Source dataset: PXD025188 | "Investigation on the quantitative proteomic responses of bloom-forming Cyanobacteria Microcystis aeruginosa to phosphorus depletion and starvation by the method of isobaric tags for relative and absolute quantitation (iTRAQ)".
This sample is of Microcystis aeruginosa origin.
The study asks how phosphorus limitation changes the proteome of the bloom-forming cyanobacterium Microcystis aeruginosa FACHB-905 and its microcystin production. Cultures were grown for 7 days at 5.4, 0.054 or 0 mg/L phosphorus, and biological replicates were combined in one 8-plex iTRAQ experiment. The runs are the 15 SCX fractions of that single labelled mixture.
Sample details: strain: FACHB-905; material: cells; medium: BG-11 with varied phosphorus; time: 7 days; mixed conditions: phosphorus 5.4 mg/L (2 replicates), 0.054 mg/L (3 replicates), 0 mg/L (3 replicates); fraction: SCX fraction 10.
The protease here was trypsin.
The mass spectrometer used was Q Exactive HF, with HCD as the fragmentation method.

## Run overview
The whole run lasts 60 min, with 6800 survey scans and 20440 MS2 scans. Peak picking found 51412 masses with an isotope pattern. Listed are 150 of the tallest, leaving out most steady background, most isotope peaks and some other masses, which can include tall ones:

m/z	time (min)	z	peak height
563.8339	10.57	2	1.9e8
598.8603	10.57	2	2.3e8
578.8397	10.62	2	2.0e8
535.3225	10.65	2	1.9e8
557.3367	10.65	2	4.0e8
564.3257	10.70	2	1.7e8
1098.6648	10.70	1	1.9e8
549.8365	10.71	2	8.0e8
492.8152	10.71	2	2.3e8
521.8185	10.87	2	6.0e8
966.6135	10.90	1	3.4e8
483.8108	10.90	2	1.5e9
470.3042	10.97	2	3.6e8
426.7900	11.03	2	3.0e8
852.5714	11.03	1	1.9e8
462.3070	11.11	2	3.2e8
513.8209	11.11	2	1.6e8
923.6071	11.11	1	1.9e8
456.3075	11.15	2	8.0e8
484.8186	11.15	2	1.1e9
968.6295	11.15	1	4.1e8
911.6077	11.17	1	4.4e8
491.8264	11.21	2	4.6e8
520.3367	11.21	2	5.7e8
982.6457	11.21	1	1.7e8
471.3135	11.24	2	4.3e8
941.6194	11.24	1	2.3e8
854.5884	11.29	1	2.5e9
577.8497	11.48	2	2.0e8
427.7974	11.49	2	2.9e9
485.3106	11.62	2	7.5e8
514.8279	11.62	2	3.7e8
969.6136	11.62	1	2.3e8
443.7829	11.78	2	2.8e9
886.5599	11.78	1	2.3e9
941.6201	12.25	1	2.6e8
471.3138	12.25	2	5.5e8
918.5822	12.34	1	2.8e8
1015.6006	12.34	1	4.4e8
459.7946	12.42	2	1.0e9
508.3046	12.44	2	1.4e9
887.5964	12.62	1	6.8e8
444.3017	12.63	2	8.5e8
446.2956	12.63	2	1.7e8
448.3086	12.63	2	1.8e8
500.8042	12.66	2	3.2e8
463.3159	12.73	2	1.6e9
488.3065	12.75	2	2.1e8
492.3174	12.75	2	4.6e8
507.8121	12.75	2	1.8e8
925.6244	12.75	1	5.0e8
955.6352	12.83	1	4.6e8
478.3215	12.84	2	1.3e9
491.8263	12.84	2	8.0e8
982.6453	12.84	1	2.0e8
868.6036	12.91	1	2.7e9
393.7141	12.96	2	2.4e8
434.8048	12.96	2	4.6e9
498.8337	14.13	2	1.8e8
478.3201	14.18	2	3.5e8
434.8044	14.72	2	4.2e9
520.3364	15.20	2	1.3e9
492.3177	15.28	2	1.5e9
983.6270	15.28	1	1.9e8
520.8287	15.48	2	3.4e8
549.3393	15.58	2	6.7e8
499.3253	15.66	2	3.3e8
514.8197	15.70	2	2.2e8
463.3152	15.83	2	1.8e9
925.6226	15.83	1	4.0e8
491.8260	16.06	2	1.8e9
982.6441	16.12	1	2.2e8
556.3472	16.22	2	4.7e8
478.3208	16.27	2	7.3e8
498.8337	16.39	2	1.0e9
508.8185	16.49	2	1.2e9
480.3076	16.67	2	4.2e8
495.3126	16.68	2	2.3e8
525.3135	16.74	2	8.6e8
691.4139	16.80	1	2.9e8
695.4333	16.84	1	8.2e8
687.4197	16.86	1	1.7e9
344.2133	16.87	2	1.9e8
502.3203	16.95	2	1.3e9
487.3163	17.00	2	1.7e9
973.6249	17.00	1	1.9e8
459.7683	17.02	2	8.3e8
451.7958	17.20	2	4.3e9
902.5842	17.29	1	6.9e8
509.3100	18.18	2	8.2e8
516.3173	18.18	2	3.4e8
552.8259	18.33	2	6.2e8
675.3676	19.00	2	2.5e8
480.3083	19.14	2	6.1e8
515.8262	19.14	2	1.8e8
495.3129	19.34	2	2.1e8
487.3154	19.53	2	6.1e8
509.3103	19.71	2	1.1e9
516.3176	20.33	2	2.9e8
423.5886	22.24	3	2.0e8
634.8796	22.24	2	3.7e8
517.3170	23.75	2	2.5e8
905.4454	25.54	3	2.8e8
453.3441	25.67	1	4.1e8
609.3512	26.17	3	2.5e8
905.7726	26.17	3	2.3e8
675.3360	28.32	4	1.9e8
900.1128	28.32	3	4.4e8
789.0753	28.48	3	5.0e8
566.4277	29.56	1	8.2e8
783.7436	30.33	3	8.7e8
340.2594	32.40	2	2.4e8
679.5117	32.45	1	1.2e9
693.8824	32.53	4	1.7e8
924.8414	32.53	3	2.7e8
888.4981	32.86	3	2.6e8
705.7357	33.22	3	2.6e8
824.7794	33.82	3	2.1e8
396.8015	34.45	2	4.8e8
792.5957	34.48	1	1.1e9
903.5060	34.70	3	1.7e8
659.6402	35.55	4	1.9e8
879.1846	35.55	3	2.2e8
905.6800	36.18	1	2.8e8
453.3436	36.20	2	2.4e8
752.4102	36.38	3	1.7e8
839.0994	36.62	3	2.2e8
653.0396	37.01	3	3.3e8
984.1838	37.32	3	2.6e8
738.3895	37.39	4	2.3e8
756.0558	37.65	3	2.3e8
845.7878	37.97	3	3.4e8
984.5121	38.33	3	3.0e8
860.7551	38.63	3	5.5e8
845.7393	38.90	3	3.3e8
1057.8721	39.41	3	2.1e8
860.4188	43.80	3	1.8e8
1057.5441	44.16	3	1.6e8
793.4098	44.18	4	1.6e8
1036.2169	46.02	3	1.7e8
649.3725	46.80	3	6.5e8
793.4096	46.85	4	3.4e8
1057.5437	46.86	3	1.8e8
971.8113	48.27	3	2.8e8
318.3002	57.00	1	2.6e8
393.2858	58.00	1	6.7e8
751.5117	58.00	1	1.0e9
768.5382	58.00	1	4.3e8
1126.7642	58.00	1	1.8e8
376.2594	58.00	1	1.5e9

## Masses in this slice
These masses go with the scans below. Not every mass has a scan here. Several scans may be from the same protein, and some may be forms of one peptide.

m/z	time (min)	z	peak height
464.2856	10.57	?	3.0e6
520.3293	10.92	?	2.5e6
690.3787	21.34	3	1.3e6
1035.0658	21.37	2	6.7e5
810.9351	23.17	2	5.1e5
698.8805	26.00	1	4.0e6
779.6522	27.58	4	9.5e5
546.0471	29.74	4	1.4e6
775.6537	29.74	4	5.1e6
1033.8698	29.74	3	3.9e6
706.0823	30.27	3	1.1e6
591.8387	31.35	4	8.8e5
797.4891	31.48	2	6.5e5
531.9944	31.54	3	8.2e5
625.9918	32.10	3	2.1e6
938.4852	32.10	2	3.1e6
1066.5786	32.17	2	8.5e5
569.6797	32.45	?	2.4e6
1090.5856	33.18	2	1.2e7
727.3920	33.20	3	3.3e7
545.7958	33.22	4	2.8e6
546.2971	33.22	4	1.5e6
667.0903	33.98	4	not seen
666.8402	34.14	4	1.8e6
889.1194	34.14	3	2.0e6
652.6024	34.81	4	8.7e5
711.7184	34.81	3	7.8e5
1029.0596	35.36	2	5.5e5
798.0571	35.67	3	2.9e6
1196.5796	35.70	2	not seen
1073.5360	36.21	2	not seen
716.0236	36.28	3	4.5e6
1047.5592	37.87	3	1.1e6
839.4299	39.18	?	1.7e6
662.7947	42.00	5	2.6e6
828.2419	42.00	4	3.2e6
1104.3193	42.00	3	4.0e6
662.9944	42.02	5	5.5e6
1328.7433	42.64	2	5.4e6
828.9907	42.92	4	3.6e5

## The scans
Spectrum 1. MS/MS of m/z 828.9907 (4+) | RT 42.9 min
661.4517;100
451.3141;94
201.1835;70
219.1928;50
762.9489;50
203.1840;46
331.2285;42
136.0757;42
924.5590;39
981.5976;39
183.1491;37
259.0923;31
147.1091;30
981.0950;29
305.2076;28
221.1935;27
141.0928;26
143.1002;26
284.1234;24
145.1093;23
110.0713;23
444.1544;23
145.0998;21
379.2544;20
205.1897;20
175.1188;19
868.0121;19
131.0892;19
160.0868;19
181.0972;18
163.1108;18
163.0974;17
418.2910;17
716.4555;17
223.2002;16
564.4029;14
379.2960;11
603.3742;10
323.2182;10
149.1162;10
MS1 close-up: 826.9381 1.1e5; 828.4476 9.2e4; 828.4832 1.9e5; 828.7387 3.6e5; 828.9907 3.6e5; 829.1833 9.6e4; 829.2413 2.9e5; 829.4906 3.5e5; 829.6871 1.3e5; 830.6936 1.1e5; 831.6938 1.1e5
Peak labels:
284.1234	internal PGE
331.2285	y3++
444.1544	internal PGEC(cam)
451.3141	y1
564.4029	y2
603.3742	b3
661.4517	y3
716.4555	b4
762.9489	b8++
868.0121	b10++
924.5590	b11++
981.0950	b12++
981.5976	b12++ iso1
Possible peptides:
* (itraq8)-GQLIFN(deam)NK(itraq8)PILLPGEC(cam)FVPIK(itraq8) via the M+2 peak	0.50
* (itraq8)-GQLIFNN(deam)K(itraq8)PILLPGEC(cam)FVPIK(itraq8) via the M+2 peak	0.30

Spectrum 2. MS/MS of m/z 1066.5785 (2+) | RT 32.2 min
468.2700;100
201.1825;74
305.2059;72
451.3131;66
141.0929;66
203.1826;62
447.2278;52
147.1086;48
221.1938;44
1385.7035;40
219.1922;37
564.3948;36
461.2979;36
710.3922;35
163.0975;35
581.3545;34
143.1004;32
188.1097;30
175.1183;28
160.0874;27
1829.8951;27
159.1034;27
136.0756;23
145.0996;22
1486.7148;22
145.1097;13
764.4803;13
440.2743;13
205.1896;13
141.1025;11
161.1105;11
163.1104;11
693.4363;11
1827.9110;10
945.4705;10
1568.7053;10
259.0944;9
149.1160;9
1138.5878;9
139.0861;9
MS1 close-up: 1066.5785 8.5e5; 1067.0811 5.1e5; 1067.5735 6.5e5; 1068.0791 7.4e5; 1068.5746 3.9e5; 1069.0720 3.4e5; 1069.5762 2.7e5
Peak labels:
136.0756	immonium Y
440.2743	a1
451.3131	y1
468.2700	b1
564.3948	y2
581.3545	b2
693.4363	y3
710.3922	b3
764.4803	y4
1138.5878	b7
Possible peptides:
* (itraq8)-YLEGEELTEAEIK(itraq8)	0.99

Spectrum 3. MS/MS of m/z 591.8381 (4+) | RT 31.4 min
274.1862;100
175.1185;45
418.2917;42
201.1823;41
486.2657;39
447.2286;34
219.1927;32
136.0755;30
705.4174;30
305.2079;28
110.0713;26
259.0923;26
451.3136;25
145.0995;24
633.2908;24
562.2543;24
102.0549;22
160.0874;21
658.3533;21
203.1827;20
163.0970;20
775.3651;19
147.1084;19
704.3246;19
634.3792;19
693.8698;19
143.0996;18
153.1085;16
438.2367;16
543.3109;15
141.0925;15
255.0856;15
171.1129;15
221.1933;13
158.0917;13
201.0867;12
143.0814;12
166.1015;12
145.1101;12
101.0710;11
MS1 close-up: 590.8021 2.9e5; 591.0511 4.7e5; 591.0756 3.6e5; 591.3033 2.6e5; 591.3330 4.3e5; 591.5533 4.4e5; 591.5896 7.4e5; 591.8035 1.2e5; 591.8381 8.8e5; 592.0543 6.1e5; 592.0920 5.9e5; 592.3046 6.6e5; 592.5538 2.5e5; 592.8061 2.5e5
Peak labels:
102.0549	immonium E
158.0917	y1-NH3
175.1185	y1
274.1862	y2
418.2917	b1
486.2657	y4
634.3792	b3
705.4174	b4
Possible peptides:
* (itraq8)-LTN(deam)AVAEIVNK(itraq8)DPDVR via the M+1 peak	0.50

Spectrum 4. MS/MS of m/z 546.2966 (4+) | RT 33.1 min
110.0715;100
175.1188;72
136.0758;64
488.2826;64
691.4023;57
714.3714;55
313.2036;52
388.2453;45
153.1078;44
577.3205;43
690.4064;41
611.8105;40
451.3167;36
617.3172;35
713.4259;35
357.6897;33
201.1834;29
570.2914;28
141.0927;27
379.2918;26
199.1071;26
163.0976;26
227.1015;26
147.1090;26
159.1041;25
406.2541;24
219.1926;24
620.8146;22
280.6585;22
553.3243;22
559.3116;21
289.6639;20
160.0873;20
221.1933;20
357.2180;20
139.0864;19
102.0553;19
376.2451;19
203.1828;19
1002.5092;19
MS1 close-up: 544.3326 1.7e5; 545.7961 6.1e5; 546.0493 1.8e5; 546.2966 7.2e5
Peak labels:
102.0553	immonium E
110.0715	immonium H
136.0758	immonium Y
175.1188	y1
199.1071	internal PE-CO
227.1015	internal PE
357.6897	y6++
406.2541	b1
488.2826	y4
553.3243	b2
570.2914	b7++
611.8105	b8-H2O++
617.3172	y5
620.8146	b8++
714.3714	y6
1002.5092	b6
Possible peptides:
* (itraq8)-TFAYTNHTLLPEALER via the M+2 peak	0.99

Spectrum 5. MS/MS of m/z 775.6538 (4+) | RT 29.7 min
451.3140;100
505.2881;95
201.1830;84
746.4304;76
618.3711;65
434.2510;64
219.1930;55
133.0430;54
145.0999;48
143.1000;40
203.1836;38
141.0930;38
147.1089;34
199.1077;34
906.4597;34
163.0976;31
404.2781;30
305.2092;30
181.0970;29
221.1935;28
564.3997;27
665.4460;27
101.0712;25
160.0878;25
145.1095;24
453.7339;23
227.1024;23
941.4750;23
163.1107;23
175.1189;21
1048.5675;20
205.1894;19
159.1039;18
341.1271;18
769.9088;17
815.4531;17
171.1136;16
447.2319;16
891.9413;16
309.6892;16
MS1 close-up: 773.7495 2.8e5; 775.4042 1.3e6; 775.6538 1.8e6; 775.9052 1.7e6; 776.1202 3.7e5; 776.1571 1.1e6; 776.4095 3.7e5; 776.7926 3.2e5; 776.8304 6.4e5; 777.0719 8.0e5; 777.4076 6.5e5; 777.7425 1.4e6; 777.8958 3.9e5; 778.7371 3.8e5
Peak labels:
101.0712	immonium Q
133.0430	immonium C(cam)
305.2092	cleaved tag
434.2510	b1
451.3140	y1
505.2881	b2
564.3997	y2
618.3711	b3
665.4460	y3
746.4304	b4
769.9088	y11++
891.9413	y13++
906.4597	b5
941.4750	y14++
Possible peptides:
* (itraq8)-EALQC(cam)PTLVEDDRTGMSPETLK(itraq8) via the M+1 peak	0.99

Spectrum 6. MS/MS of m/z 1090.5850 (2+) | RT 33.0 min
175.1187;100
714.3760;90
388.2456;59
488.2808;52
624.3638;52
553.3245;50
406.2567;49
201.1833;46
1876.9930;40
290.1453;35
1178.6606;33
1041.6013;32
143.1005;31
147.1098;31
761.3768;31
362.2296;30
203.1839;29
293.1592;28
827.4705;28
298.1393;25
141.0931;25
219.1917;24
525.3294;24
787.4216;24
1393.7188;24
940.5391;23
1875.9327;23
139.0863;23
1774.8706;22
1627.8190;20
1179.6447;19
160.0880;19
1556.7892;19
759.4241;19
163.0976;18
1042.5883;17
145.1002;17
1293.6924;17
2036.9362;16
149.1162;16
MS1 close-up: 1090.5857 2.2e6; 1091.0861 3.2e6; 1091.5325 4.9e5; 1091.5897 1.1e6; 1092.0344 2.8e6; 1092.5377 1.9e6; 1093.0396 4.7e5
Peak labels:
175.1187	y1
298.1393	internal PEA
406.2567	b1
488.2808	y4
525.3294	a2
553.3245	b2
624.3638	b3
714.3760	y6
759.4241	a4
787.4216	b4
827.4705	y7
940.5391	y8
1041.6013	y9
1178.6606	y10
1393.7188	y12
1556.7892	y13
1627.8190	y14
1774.8706	y15
1876.9930	b14
Possible peptides:
* (itraq8)-TFAYTNHTLLPEALER	0.99

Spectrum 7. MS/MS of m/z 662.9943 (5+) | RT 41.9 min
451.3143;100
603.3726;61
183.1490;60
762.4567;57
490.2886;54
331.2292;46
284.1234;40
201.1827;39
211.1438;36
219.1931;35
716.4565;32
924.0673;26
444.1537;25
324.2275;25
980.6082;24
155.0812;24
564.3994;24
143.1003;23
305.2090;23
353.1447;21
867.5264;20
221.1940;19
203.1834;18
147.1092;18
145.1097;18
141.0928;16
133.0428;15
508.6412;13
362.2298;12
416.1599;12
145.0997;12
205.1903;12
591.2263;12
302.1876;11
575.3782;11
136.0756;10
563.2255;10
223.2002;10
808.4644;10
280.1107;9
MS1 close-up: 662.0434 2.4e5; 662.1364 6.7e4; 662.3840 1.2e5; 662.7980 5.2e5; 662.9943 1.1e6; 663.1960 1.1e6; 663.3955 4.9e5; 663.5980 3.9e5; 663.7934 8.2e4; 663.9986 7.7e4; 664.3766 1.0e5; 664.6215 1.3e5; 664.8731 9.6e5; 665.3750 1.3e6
Peak labels:
133.0428	immonium C(cam)
155.0812	internal PG
183.1490	internal PI-CO
211.1438	internal PI
284.1234	internal PGE
305.2090	cleaved tag
324.2275	internal PIL
331.2292	y3++
362.2298	b1
444.1537	internal PGEC(cam)
451.3143	y1
490.2886	b2
564.3994	y2
575.3782	a3
603.3726	b3
716.4565	b4
762.4567	b8++
867.5264	b10++
924.0673	b11++
980.6082	b12++
Possible peptides:
* (itraq8)-GQLIFNNK(itraq8)PILLPGEC(cam)FVPIK(itraq8) via the M+1 peak	0.99

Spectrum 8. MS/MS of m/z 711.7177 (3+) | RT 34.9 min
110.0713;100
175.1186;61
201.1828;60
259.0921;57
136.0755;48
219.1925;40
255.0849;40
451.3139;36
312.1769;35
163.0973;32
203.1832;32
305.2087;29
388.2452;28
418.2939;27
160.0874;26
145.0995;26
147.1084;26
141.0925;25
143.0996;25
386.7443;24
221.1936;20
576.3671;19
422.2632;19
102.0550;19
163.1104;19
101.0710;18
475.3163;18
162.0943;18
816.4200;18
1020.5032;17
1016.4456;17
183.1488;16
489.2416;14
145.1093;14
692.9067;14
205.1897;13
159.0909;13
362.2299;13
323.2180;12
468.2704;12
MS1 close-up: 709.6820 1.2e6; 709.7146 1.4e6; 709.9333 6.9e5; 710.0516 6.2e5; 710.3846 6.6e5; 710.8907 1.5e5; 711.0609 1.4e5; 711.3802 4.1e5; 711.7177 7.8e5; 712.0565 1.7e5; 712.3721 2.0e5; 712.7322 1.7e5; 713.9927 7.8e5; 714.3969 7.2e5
Peak labels:
101.0710	immonium Q
110.0713	immonium H
159.0909	immonium W
175.1186	y1
312.1769	y2
362.2299	b1
475.3163	b2
576.3671	b3
1016.4456	y8
Possible peptides:
* (itraq8)-GITITAAAISTSWQDHR via the M+1 peak	0.65

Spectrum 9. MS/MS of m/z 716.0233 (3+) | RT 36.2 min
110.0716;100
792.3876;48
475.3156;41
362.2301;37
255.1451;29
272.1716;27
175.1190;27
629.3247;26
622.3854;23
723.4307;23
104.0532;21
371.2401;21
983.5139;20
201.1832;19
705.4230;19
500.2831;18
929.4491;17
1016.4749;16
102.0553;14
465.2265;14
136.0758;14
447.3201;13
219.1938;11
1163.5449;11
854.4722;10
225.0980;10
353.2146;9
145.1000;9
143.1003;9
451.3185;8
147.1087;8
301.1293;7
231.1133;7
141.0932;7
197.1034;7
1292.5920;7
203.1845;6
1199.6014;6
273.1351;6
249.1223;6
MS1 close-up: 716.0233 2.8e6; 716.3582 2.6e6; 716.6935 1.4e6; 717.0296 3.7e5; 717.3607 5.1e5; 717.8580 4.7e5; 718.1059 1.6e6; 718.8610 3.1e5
Peak labels:
102.0553	immonium E
104.0532	immonium M
110.0716	immonium H
136.0758	immonium Y
175.1190	y1
197.1034	internal SH-CO
225.0980	internal SH
231.1133	internal FT-H2O
249.1223	internal FT
255.1451	y2-NH3
272.1716	y2
273.1351	internal HY-CO
301.1293	internal HY
362.2301	b1
371.2401	y3
447.3201	a2
465.2265	y7++
475.3156	b2
500.2831	y4
622.3854	b3
629.3247	y5
705.4230	b4-H2O
723.4307	b4
792.3876	y6
854.4722	b5
929.4491	y7
983.5139	b6
1016.4749	y8
1163.5449	y9
1199.6014	b8-H2O
1292.5920	y10
Possible peptides:
* (itraq8)-GIFTMEFSHYEEVPR	0.99

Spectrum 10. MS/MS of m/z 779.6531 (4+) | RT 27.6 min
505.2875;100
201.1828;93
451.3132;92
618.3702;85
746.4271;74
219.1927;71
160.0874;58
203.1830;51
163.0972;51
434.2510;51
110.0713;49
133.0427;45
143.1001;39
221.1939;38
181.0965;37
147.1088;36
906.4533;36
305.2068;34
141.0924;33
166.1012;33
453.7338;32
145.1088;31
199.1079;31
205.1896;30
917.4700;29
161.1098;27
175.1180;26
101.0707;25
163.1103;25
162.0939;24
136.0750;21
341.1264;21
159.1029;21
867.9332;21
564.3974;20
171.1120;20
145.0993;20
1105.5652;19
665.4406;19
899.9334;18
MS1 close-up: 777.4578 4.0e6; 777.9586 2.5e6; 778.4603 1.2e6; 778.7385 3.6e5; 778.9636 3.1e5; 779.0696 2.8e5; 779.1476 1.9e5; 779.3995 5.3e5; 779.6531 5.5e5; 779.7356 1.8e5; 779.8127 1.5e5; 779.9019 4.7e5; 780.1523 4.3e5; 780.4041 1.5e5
Peak labels:
101.0707	immonium Q
133.0427	immonium C(cam)
305.2068	cleaved tag
434.2510	b1
451.3132	y1
505.2875	b2
564.3974	y2
618.3702	b3
665.4406	y3
746.4271	b4
867.9332	y13-CH4SO++
899.9334	y13++
906.4533	b5
Possible peptides:
* (itraq8)-EALQC(cam)PTLVEDDRTGM(ox)SPETLK(itraq8) via the M+1 peak	0.90

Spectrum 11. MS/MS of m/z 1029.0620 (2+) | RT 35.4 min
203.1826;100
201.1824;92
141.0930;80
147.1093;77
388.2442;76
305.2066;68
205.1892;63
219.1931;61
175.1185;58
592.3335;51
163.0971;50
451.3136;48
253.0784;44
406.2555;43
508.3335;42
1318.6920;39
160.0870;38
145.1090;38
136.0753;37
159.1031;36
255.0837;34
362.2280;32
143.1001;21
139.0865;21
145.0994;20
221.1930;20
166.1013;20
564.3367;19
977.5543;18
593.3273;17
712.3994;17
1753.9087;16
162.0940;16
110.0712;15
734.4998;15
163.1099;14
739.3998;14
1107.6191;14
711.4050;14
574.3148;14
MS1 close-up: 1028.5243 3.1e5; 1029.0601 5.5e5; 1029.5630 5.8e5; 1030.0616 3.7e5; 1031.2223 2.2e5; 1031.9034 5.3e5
Peak labels:
305.2066	cleaved tag
406.2555	b1
451.3136	y1
508.3335	y2
564.3367	a2
592.3335	b2
711.4050	a3
734.4998	y4
739.3998	b3
1318.6920	y9
Possible peptides:
* (itraq8)-TWFPDNEELLGK(itraq8)	0.99

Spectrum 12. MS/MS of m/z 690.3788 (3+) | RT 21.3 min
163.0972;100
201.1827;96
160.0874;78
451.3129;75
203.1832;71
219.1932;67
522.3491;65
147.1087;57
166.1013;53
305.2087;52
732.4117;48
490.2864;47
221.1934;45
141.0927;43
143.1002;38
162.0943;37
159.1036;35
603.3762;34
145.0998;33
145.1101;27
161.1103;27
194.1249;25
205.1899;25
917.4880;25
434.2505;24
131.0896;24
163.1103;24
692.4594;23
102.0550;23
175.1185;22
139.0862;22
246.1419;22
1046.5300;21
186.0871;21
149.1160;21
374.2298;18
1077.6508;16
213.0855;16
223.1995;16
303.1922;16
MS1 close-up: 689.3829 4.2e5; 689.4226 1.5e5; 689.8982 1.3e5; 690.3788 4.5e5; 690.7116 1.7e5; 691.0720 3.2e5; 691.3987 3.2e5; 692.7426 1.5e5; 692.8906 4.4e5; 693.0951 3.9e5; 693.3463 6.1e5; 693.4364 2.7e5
Peak labels:
102.0550	immonium E
305.2087	cleaved tag
451.3129	y1
490.2864	b2
522.3491	y2
692.4594	y4
732.4117	b4
917.4880	b6
1046.5300	b7
Possible peptides:
* (itraq8)-GQIEGQETETGIAK(itraq8)	0.99

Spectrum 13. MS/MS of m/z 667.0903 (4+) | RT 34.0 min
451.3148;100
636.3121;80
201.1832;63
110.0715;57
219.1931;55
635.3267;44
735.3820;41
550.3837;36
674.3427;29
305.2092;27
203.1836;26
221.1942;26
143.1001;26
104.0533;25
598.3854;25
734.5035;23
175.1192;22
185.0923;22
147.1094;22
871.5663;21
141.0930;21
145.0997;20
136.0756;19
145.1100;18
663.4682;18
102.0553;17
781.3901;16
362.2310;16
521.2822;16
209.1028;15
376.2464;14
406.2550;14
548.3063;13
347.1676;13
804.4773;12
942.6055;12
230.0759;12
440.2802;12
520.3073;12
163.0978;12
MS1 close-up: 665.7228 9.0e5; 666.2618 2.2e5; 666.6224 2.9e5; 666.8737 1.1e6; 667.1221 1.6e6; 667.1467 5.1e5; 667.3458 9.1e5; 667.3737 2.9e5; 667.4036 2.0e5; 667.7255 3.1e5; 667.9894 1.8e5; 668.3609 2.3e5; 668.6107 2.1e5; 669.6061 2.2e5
Peak labels:
102.0553	immonium E
104.0533	immonium M
110.0715	immonium H
305.2092	cleaved tag
376.2464	b1
451.3148	y1
598.3854	y2
674.3427	b10++
781.3901	b12++
804.4773	b5
Possible peptides:
* (itraq8)-ATLVDGSFHDVDSSEMAFK(itraq8) via the M+1 peak	0.85

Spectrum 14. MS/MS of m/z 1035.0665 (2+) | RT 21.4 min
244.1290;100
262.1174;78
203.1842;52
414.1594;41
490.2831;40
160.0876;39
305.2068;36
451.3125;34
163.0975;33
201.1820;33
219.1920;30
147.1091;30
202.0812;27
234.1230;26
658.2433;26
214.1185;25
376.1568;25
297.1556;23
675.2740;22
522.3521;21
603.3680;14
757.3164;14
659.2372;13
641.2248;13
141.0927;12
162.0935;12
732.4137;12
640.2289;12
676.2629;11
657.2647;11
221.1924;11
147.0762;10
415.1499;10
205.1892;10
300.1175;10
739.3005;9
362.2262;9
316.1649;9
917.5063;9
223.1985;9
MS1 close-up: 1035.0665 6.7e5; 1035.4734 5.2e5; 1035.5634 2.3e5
Same neutral mass as scan 12, at another charge and at about the same time. Recurring here: that scan's b2, b4, b6, y1 and y2.
Peak labels:
305.2068	cleaved tag
362.2262	b1
451.3125	y1
490.2831	b2
522.3521	y2
603.3680	b3
732.4137	b4
917.5063	b6
Possible peptides:
* (itraq8)-GQIEGQETETGIAK(itraq8)	0.90

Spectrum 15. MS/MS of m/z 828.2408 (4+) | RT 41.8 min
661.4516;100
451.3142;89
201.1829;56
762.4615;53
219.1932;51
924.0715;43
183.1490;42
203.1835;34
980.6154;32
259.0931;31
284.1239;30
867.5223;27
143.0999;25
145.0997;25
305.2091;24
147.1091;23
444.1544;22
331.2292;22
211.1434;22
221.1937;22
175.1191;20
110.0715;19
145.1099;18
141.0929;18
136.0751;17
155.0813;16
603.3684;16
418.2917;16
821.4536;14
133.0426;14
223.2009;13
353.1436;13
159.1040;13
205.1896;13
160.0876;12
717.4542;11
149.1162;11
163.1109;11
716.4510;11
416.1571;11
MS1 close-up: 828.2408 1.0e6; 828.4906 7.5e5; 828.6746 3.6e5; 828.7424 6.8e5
Peak labels:
133.0426	immonium C(cam)
284.1239	internal PGE
305.2091	cleaved tag
331.2292	y3++
444.1544	internal PGEC(cam)
451.3142	y1
603.3684	b3
661.4516	y3
716.4510	b4
762.4615	b8++
867.5223	b10++
924.0715	b11++
980.6154	b12++
Possible peptides:
* (itraq8)-GQLIFNNK(itraq8)PILLPGEC(cam)FVPIK(itraq8)	0.90

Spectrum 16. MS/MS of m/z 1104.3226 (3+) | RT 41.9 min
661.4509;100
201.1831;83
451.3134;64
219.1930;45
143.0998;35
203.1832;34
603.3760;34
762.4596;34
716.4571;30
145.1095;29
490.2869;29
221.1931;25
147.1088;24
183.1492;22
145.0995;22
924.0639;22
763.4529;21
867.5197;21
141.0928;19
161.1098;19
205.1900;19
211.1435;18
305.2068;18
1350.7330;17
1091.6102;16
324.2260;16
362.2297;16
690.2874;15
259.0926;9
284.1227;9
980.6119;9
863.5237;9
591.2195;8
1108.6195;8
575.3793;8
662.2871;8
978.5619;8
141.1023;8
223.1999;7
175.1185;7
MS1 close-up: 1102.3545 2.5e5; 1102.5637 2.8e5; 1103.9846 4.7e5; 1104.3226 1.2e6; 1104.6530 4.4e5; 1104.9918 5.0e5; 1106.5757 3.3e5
Peak labels:
183.1492	internal PI-CO
211.1435	internal PI
284.1227	internal PGE
324.2260	internal PIL
362.2297	b1
451.3134	y1
490.2869	b2
575.3793	a3
591.2195	internal PGEC(cam)F
603.3760	b3
661.4509	y3
690.2874	internal PGEC(cam)FV
716.4571	b4
762.4596	b8++
863.5237	b5
867.5197	b10++
924.0639	b11++
980.6119	b12++
1091.6102	b7
1350.7330	y9
Possible peptides:
* (itraq8)-GQLIFNNK(itraq8)PILLPGEC(cam)FVPIK(itraq8) via the M+1 peak	0.99

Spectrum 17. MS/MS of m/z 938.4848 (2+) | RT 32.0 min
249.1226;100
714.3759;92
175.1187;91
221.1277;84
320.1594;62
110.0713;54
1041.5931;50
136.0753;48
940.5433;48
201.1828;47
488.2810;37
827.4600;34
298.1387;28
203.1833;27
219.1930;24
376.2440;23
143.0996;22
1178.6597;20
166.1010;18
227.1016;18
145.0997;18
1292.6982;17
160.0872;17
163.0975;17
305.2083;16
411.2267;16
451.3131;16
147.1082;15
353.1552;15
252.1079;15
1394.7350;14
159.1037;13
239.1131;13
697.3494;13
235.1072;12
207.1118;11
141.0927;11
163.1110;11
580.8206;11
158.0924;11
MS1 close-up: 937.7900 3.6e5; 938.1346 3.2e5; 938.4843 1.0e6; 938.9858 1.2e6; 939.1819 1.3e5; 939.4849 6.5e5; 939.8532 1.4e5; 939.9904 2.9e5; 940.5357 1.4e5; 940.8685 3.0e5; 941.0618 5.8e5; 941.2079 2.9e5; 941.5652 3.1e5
Against scan 6, this peptide measures about 304.20 Da lighter. Shared peaks include scan 6's y1, y4, y6, y7, y8, y9 and y10. Shifted by that mass: that scan's b2 to 249.1226, b3 to 320.1594.
Peak labels:
110.0713	immonium H
136.0753	immonium Y
158.0924	y1-NH3
175.1187	y1
207.1118	internal AY-CO
221.1277	a2
227.1016	internal PE
235.1072	internal AY
239.1131	internal HT
249.1226	b2
252.1079	internal NH
298.1387	internal PEA
320.1594	b3
353.1552	internal TNH
488.2810	y4
580.8206	y10-H2O++
697.3494	y6-NH3
714.3759	y6
827.4600	y7
940.5433	y8
1041.5931	y9
1178.6597	y10
1292.6982	y11
Possible peptides:
* TFAYTNHTLLPEALER	0.99

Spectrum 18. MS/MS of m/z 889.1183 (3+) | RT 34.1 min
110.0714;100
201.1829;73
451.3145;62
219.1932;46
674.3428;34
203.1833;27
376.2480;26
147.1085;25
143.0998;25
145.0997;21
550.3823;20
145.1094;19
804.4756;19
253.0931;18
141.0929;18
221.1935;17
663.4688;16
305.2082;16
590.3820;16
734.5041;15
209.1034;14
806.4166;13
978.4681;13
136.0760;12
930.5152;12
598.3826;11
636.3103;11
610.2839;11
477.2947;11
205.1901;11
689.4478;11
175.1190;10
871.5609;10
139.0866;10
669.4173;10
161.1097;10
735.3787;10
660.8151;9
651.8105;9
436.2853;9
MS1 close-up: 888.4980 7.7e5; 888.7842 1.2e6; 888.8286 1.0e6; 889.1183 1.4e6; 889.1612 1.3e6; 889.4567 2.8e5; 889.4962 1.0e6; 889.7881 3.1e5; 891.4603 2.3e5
Peak labels:
110.0714	immonium H
376.2480	b1
451.3145	y1
477.2947	b2
590.3820	b3
598.3826	y2
669.4173	y3
674.3428	b10++
689.4478	b4
804.4756	b5
930.5152	b7-H2O
Possible peptides:
* (itraq8)-ATLVDGSFHDVDSSEMAFK(itraq8) via the M+1 peak	0.99

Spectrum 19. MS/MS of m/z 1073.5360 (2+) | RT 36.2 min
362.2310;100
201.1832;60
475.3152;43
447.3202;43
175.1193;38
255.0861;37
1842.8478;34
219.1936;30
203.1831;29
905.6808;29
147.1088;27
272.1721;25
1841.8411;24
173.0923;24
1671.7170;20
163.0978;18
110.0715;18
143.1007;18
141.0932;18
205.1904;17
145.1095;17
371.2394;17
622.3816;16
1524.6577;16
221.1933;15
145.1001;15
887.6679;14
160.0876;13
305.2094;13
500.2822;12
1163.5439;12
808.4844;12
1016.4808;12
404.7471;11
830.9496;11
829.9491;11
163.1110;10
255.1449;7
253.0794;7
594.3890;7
The same neutral mass as scan 9, at another charge and at about the same time. The peaks in common include that scan's b2, b3, y1, y2, y3, y4, y8 and y9.
Peak labels:
110.0715	immonium H
175.1193	y1
255.1449	y2-NH3
272.1721	y2
305.2094	cleaved tag
362.2310	b1
371.2394	y3
447.3202	a2
475.3152	b2
500.2822	y4
594.3890	a3
622.3816	b3
1016.4808	y8
1163.5439	y9
1524.6577	y12
1671.7170	y13
Possible peptides:
* (itraq8)-GIFTMEFSHYEEVPR	0.99

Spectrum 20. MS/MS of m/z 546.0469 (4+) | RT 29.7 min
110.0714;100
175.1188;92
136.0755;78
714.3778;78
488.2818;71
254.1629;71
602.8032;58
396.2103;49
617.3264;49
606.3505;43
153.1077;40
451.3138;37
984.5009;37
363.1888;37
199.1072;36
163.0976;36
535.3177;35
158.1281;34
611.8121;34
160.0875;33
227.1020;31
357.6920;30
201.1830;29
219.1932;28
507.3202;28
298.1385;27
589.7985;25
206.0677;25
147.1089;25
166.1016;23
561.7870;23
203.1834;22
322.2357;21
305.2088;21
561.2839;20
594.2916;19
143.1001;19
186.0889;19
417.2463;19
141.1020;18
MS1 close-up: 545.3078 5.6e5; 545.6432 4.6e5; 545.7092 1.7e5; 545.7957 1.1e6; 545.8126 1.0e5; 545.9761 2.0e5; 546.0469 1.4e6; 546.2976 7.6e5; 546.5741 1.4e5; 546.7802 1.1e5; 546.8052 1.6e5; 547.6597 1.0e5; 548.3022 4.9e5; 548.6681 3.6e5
Peak labels:
110.0714	immonium H
136.0755	immonium Y
175.1188	y1
199.1072	internal PE-CO
227.1020	internal PE
298.1385	internal PEA
357.6920	y6++
417.2463	y3
488.2818	y4
535.3177	b2-H2O
561.2839	b7-H2O++
561.7870	b7-H2O++ iso1
606.3505	b3-H2O
611.8121	b8-H2O++
617.3264	y5
714.3778	y6
984.5009	b6-H2O
Possible peptides:
* (itraq8)-TFAYTNHTLLPEALER via the M+1 peak	0.85

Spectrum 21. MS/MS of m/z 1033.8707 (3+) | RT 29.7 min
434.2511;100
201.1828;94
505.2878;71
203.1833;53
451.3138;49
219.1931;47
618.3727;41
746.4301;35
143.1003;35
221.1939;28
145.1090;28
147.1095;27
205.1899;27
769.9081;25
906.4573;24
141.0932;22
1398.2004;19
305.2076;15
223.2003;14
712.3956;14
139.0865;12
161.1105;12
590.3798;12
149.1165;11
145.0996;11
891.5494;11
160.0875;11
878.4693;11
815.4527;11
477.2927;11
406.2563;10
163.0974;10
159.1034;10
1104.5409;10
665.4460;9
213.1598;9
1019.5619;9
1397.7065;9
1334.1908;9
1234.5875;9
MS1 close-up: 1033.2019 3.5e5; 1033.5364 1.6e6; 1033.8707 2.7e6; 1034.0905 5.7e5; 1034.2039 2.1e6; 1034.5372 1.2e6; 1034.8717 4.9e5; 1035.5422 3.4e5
Peak labels:
213.1598	internal LV
406.2563	a1
434.2511	b1
451.3138	y1
477.2927	a2
505.2878	b2
590.3798	a3
618.3727	b3
665.4460	y3
712.3956	y10++
746.4301	b4
769.9081	y11++
878.4693	a5
891.5494	y5
906.4573	b5
1104.5409	b17++
Possible peptides:
* (itraq8)-EALQC(cam)PTLVEDDRTGMSPETLK(itraq8) via the M+1 peak	0.90

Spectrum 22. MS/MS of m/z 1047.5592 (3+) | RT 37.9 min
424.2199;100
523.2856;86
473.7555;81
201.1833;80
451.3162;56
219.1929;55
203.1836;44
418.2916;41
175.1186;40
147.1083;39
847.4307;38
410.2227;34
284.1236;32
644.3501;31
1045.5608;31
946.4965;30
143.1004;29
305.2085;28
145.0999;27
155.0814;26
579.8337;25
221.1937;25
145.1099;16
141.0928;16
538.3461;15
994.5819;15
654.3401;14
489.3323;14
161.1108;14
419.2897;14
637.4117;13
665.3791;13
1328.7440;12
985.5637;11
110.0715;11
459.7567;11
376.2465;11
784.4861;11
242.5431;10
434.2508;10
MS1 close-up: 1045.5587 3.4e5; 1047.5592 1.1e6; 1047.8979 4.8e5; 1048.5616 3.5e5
Peak labels:
110.0715	immonium H
155.0814	internal PG
284.1236	internal EPG
305.2085	cleaved tag
424.2199	b5++
451.3162	y1
473.7555	b6++
523.2856	b7++
538.3461	y2
579.8337	b8++
637.4117	y3
644.3501	b9++
784.4861	y4
847.4307	b5
946.4965	b6
1045.5608	b7
1328.7440	y10
Possible peptides:
* (itraq8)-GQYGHVVIELEPGEPGSGFVFVSK(itraq8)	0.90

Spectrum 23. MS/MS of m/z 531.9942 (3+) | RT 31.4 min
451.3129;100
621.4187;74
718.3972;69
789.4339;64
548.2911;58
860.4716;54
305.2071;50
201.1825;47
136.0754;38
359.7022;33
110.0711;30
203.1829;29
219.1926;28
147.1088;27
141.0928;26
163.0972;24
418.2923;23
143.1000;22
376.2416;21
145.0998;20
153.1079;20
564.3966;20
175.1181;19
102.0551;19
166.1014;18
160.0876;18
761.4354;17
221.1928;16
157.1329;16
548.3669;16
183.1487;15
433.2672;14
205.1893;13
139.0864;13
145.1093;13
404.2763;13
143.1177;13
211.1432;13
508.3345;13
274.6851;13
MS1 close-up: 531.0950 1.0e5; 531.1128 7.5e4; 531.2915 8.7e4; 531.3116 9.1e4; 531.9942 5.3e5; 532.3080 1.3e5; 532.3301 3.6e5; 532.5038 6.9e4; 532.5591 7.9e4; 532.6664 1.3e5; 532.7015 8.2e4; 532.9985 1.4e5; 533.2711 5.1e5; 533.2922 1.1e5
Peak labels:
305.2071	cleaved tag
433.2672	b2
451.3129	y1
548.2911	b3
564.3966	y2
621.4187	y3
718.3972	b5
761.4354	a6
789.4339	b6
860.4716	b7
Possible peptides:
* (itraq8)-AGDLGAAIGLK(itraq8)	0.99

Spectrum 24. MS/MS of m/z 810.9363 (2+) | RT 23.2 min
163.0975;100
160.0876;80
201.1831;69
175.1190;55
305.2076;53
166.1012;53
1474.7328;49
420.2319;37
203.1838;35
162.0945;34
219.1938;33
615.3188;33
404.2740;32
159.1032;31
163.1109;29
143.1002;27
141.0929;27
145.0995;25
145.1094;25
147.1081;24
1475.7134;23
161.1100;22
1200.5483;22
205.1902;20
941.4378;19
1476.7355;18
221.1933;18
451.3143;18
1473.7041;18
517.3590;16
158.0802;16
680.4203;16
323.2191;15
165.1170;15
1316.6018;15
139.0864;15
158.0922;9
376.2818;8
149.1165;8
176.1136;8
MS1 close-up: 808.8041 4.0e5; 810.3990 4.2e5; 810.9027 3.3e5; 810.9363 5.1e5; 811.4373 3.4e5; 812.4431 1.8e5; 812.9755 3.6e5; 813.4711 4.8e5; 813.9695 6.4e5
Peak labels:
158.0922	y1-NH3
175.1190	y1
305.2076	cleaved tag
376.2818	a1
404.2740	b1
517.3590	b2
615.3188	y6
680.4203	b3
941.4378	y9
1200.5483	y11-NH3
Possible peptides:
* (itraq8)-VLYPNDNTPAGR	0.90

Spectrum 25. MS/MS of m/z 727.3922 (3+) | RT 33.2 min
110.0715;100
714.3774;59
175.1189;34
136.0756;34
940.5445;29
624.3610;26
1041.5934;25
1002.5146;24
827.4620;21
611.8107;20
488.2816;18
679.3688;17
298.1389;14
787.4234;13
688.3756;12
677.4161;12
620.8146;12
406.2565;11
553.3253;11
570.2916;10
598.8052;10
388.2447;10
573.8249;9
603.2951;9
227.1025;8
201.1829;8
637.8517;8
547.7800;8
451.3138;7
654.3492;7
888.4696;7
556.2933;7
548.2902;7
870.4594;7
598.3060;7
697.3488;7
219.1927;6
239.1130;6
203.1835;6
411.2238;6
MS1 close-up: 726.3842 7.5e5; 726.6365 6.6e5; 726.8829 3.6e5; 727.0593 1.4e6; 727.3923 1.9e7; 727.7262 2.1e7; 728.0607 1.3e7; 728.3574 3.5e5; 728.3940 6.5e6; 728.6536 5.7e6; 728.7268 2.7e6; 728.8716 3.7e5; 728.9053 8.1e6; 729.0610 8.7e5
The same neutral mass as scan 6, in a different charge state and at about the same time. Recurring here: that scan's b3, b4, y1, y4, y6, y7, y8 and y9.
Peak labels:
110.0715	immonium H
136.0756	immonium Y
175.1189	y1
227.1025	internal PE
239.1130	internal HT
298.1389	internal PEA
406.2565	b1
411.2238	internal LPEA
488.2816	y4
553.3253	b2
570.2916	b7++
611.8107	b8-H2O++
620.8146	b8++
624.3610	b3
637.8517	y11-H2O++
688.3756	y12-H2O++
697.3488	y6-NH3
714.3774	y6
787.4234	b4
827.4620	y7
870.4594	b5-H2O
888.4696	b5
940.5445	y8
1002.5146	b6
1041.5934	y9
Possible peptides:
* (itraq8)-TFAYTNHTLLPEALER	0.99

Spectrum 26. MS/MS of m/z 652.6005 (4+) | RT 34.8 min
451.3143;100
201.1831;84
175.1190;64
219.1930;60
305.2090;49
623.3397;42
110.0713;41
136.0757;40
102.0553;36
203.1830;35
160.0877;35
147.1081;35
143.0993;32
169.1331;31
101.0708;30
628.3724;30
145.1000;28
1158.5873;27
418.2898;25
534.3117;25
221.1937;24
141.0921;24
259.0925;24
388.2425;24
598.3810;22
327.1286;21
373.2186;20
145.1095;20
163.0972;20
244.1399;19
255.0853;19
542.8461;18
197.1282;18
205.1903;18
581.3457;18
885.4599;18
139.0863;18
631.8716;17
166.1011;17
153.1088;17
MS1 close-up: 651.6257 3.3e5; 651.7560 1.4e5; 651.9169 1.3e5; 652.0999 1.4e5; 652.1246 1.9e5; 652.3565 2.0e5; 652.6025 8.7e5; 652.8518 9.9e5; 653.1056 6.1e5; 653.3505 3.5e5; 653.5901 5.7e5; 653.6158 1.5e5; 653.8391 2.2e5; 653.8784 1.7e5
Peak labels: none made
Possible peptides: no peptide assigned

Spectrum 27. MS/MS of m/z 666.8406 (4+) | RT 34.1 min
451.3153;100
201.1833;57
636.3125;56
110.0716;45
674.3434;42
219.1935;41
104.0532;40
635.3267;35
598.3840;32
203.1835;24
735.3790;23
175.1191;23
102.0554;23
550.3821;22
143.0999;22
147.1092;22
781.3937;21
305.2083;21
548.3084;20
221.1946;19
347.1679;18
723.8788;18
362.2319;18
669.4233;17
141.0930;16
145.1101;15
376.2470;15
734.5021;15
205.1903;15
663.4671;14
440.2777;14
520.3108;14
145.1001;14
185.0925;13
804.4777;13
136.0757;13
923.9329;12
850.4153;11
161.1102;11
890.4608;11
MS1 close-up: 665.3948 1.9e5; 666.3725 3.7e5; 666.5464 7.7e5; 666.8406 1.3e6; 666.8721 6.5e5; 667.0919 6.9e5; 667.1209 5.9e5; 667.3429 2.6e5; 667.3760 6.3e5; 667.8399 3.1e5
Peak labels:
102.0554	immonium E
104.0532	immonium M
110.0716	immonium H
376.2470	b1
451.3153	y1
598.3840	y2
669.4233	y3
674.3434	b10++
723.8788	b11++
781.3937	b12++
804.4777	b5
923.9329	b15-H2O++
Possible peptides:
* (itraq8)-ATLVDGSFHDVDSSEMAFK(itraq8)	0.90

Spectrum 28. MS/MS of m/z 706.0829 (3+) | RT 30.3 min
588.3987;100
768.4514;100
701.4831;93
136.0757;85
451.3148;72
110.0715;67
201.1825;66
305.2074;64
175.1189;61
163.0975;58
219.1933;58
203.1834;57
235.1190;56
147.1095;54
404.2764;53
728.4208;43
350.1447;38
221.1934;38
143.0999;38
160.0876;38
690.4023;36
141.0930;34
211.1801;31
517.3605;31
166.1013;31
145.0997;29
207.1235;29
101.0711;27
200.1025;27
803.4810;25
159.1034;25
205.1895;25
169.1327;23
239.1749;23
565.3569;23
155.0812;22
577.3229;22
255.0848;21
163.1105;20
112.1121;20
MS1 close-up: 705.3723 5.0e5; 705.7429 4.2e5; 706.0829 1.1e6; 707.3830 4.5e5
Peak labels:
110.0715	immonium H
136.0757	immonium Y
350.1447	internal PHD
404.2764	b1
451.3148	y1
517.3605	b2
588.3987	b3
701.4831	b4
768.4514	y4
Possible peptides:
* (itraq8)-VLAIPHDTPVPGYK(itraq8) via the M+1 peak	0.75

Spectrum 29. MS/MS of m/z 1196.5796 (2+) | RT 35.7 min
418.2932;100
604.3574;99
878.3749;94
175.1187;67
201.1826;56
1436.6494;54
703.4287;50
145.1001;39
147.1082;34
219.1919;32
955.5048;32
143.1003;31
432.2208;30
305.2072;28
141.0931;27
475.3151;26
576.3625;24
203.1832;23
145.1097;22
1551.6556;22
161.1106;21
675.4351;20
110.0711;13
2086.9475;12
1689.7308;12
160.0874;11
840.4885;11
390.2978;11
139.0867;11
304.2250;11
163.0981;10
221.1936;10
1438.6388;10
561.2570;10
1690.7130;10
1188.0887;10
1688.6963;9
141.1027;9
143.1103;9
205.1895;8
Peak labels:
110.0711	immonium H
175.1187	y1
390.2978	a1
418.2932	b1
432.2208	y3
475.3151	b2
561.2570	y4
576.3625	a3
604.3574	b3
675.4351	a4
703.4287	b4
840.4885	b5
878.3749	y6
955.5048	b6
1436.6494	y12
1551.6556	y13
1688.6963	y14
Possible peptides:
* (itraq8)-LGEVHDGTAITDWMEQER via the M+1 peak	0.99

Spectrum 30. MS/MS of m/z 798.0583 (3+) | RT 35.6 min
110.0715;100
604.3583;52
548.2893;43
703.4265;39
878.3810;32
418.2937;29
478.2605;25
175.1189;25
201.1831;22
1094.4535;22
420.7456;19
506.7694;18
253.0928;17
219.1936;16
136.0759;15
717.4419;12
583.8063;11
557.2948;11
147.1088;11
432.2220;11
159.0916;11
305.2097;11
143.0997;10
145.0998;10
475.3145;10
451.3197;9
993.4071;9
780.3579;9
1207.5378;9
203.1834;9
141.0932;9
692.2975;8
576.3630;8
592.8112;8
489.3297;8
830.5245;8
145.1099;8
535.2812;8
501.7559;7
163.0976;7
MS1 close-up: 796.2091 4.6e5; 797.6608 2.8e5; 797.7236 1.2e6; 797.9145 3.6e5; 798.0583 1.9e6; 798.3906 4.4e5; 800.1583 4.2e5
Peak labels:
110.0715	immonium H
159.0916	immonium W
175.1189	y1
253.0928	internal HD
305.2097	cleaved tag
418.2937	b1
420.7456	b5++
432.2220	y3
475.3145	b2
478.2605	b6++
506.7694	b7++
548.2893	b8-H2O++
557.2948	b8++
576.3630	a3
583.8063	b9-H2O++
592.8112	b9++
604.3583	b3
692.2975	y5
703.4265	b4
878.3810	y6
993.4071	y7
1094.4535	y8
1207.5378	y9
Possible peptides:
* (itraq8)-LGEVHDGTAITDWMEQER via the M+1 peak	0.99

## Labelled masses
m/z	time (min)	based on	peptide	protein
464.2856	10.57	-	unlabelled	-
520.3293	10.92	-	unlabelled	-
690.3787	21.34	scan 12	(itraq8)-GQIEGQETETGIAK(itraq8)	fus
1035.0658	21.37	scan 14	(itraq8)-GQIEGQETETGIAK(itraq8)	fus
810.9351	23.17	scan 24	(itraq8)-VLYPNDNTPAGR	Alpha-1,4 glucan phosphorylase (B0JXL3)
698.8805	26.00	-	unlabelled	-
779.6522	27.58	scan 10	(itraq8)-EALQC(cam)PTLVEDDRTGM(ox)SPETLK(itraq8) via the M+1 peak	Alpha-1,4 glucan phosphorylase (B0JXL3)
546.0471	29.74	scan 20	(itraq8)-TFAYTNHTLLPEALER via the M+1 peak	Alpha-1,4 glucan phosphorylase (B0JXL3)
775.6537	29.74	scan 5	(itraq8)-EALQC(cam)PTLVEDDRTGMSPETLK(itraq8) via the M+1 peak	Alpha-1,4 glucan phosphorylase (B0JXL3)
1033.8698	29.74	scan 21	(itraq8)-EALQC(cam)PTLVEDDRTGMSPETLK(itraq8) via the M+1 peak	Alpha-1,4 glucan phosphorylase (B0JXL3)
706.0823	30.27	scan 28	(itraq8)-VLAIPHDTPVPGYK(itraq8) via the M+1 peak (uncertain)	Alpha-1,4 glucan phosphorylase (B0JXL3), if the peptide is right
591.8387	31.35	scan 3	(itraq8)-LTN(deam)AVAEIVNK(itraq8)DPDVR via the M+1 peak (only a guess)	Alpha-1,4 glucan phosphorylase (B0JXL3), if the peptide is right
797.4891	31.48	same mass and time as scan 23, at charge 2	(itraq8)-AGDLGAAIGLK(itraq8)	fus
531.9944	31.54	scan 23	(itraq8)-AGDLGAAIGLK(itraq8)	fus
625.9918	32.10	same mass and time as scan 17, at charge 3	TFAYTNHTLLPEALER	Alpha-1,4 glucan phosphorylase (B0JXL3)
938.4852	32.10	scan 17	TFAYTNHTLLPEALER	Alpha-1,4 glucan phosphorylase (B0JXL3)
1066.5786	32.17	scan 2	(itraq8)-YLEGEELTEAEIK(itraq8)	fus
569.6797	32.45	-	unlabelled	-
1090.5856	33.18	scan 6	(itraq8)-TFAYTNHTLLPEALER	Alpha-1,4 glucan phosphorylase (B0JXL3)
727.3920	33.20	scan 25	(itraq8)-TFAYTNHTLLPEALER	Alpha-1,4 glucan phosphorylase (B0JXL3)
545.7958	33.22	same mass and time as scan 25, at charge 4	(itraq8)-TFAYTNHTLLPEALER	Alpha-1,4 glucan phosphorylase (B0JXL3)
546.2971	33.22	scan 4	(itraq8)-TFAYTNHTLLPEALER via the M+2 peak	Alpha-1,4 glucan phosphorylase (B0JXL3)
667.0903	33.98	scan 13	(itraq8)-ATLVDGSFHDVDSSEMAFK(itraq8) via the M+1 peak	fus
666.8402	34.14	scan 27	(itraq8)-ATLVDGSFHDVDSSEMAFK(itraq8)	fus
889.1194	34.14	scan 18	(itraq8)-ATLVDGSFHDVDSSEMAFK(itraq8) via the M+1 peak	fus
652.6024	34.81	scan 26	unlabelled	-
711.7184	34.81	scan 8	(itraq8)-GITITAAAISTSWQDHR via the M+1 peak (uncertain)	fus, if the peptide is right
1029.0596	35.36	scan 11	(itraq8)-TWFPDNEELLGK(itraq8)	Alpha-1,4 glucan phosphorylase (B0JXL3)
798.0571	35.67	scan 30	(itraq8)-LGEVHDGTAITDWMEQER via the M+1 peak	fus
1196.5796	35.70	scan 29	(itraq8)-LGEVHDGTAITDWMEQER via the M+1 peak	fus
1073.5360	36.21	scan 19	(itraq8)-GIFTMEFSHYEEVPR	fus
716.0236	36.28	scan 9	(itraq8)-GIFTMEFSHYEEVPR	fus
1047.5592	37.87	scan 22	(itraq8)-GQYGHVVIELEPGEPGSGFVFVSK(itraq8)	fus
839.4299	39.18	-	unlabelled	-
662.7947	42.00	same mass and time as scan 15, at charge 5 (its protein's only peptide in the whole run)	(itraq8)-GQLIFNNK(itraq8)PILLPGEC(cam)FVPIK(itraq8)	Uncharacterized protein (B0JFP9) (rests on one peptide)
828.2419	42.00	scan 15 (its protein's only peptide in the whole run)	(itraq8)-GQLIFNNK(itraq8)PILLPGEC(cam)FVPIK(itraq8)	Uncharacterized protein (B0JFP9) (rests on one peptide)
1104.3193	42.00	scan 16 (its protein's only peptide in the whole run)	(itraq8)-GQLIFNNK(itraq8)PILLPGEC(cam)FVPIK(itraq8) via the M+1 peak	Uncharacterized protein (B0JFP9) (rests on one peptide)
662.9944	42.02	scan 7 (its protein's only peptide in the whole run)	(itraq8)-GQLIFNNK(itraq8)PILLPGEC(cam)FVPIK(itraq8) via the M+1 peak	Uncharacterized protein (B0JFP9) (rests on one peptide)
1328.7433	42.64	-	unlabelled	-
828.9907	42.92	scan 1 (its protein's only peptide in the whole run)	(itraq8)-GQLIFN(deam)NK(itraq8)PILLPGEC(cam)FVPIK(itraq8) via the M+2 peak (only a guess)	Uncharacterized protein (B0JFP9), if the peptide is right (rests on one peptide)

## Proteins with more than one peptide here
- Scans 2, 9, 12, 13, 14, 18, 19, 22, 23, 27, 29 and 30: 7 peptides of Elongation factor G (fus, B0JSE1). These scans cover residues 31-48, 220-232, 359-369, 492-515, 552-570, 616-629 and 654-668 of its 682 residues. Scan 8 may belong here too.
- Scans 4, 5, 6, 10, 11, 17, 20, 21, 24 and 25: 4 peptides of Alpha-1,4 glucan phosphorylase (MAE_20180, B0JXL3). These scans cover residues 12-33, 288-299, 373-388 and 418-429 of its 840 residues. Scans 3 and 28 may belong here too.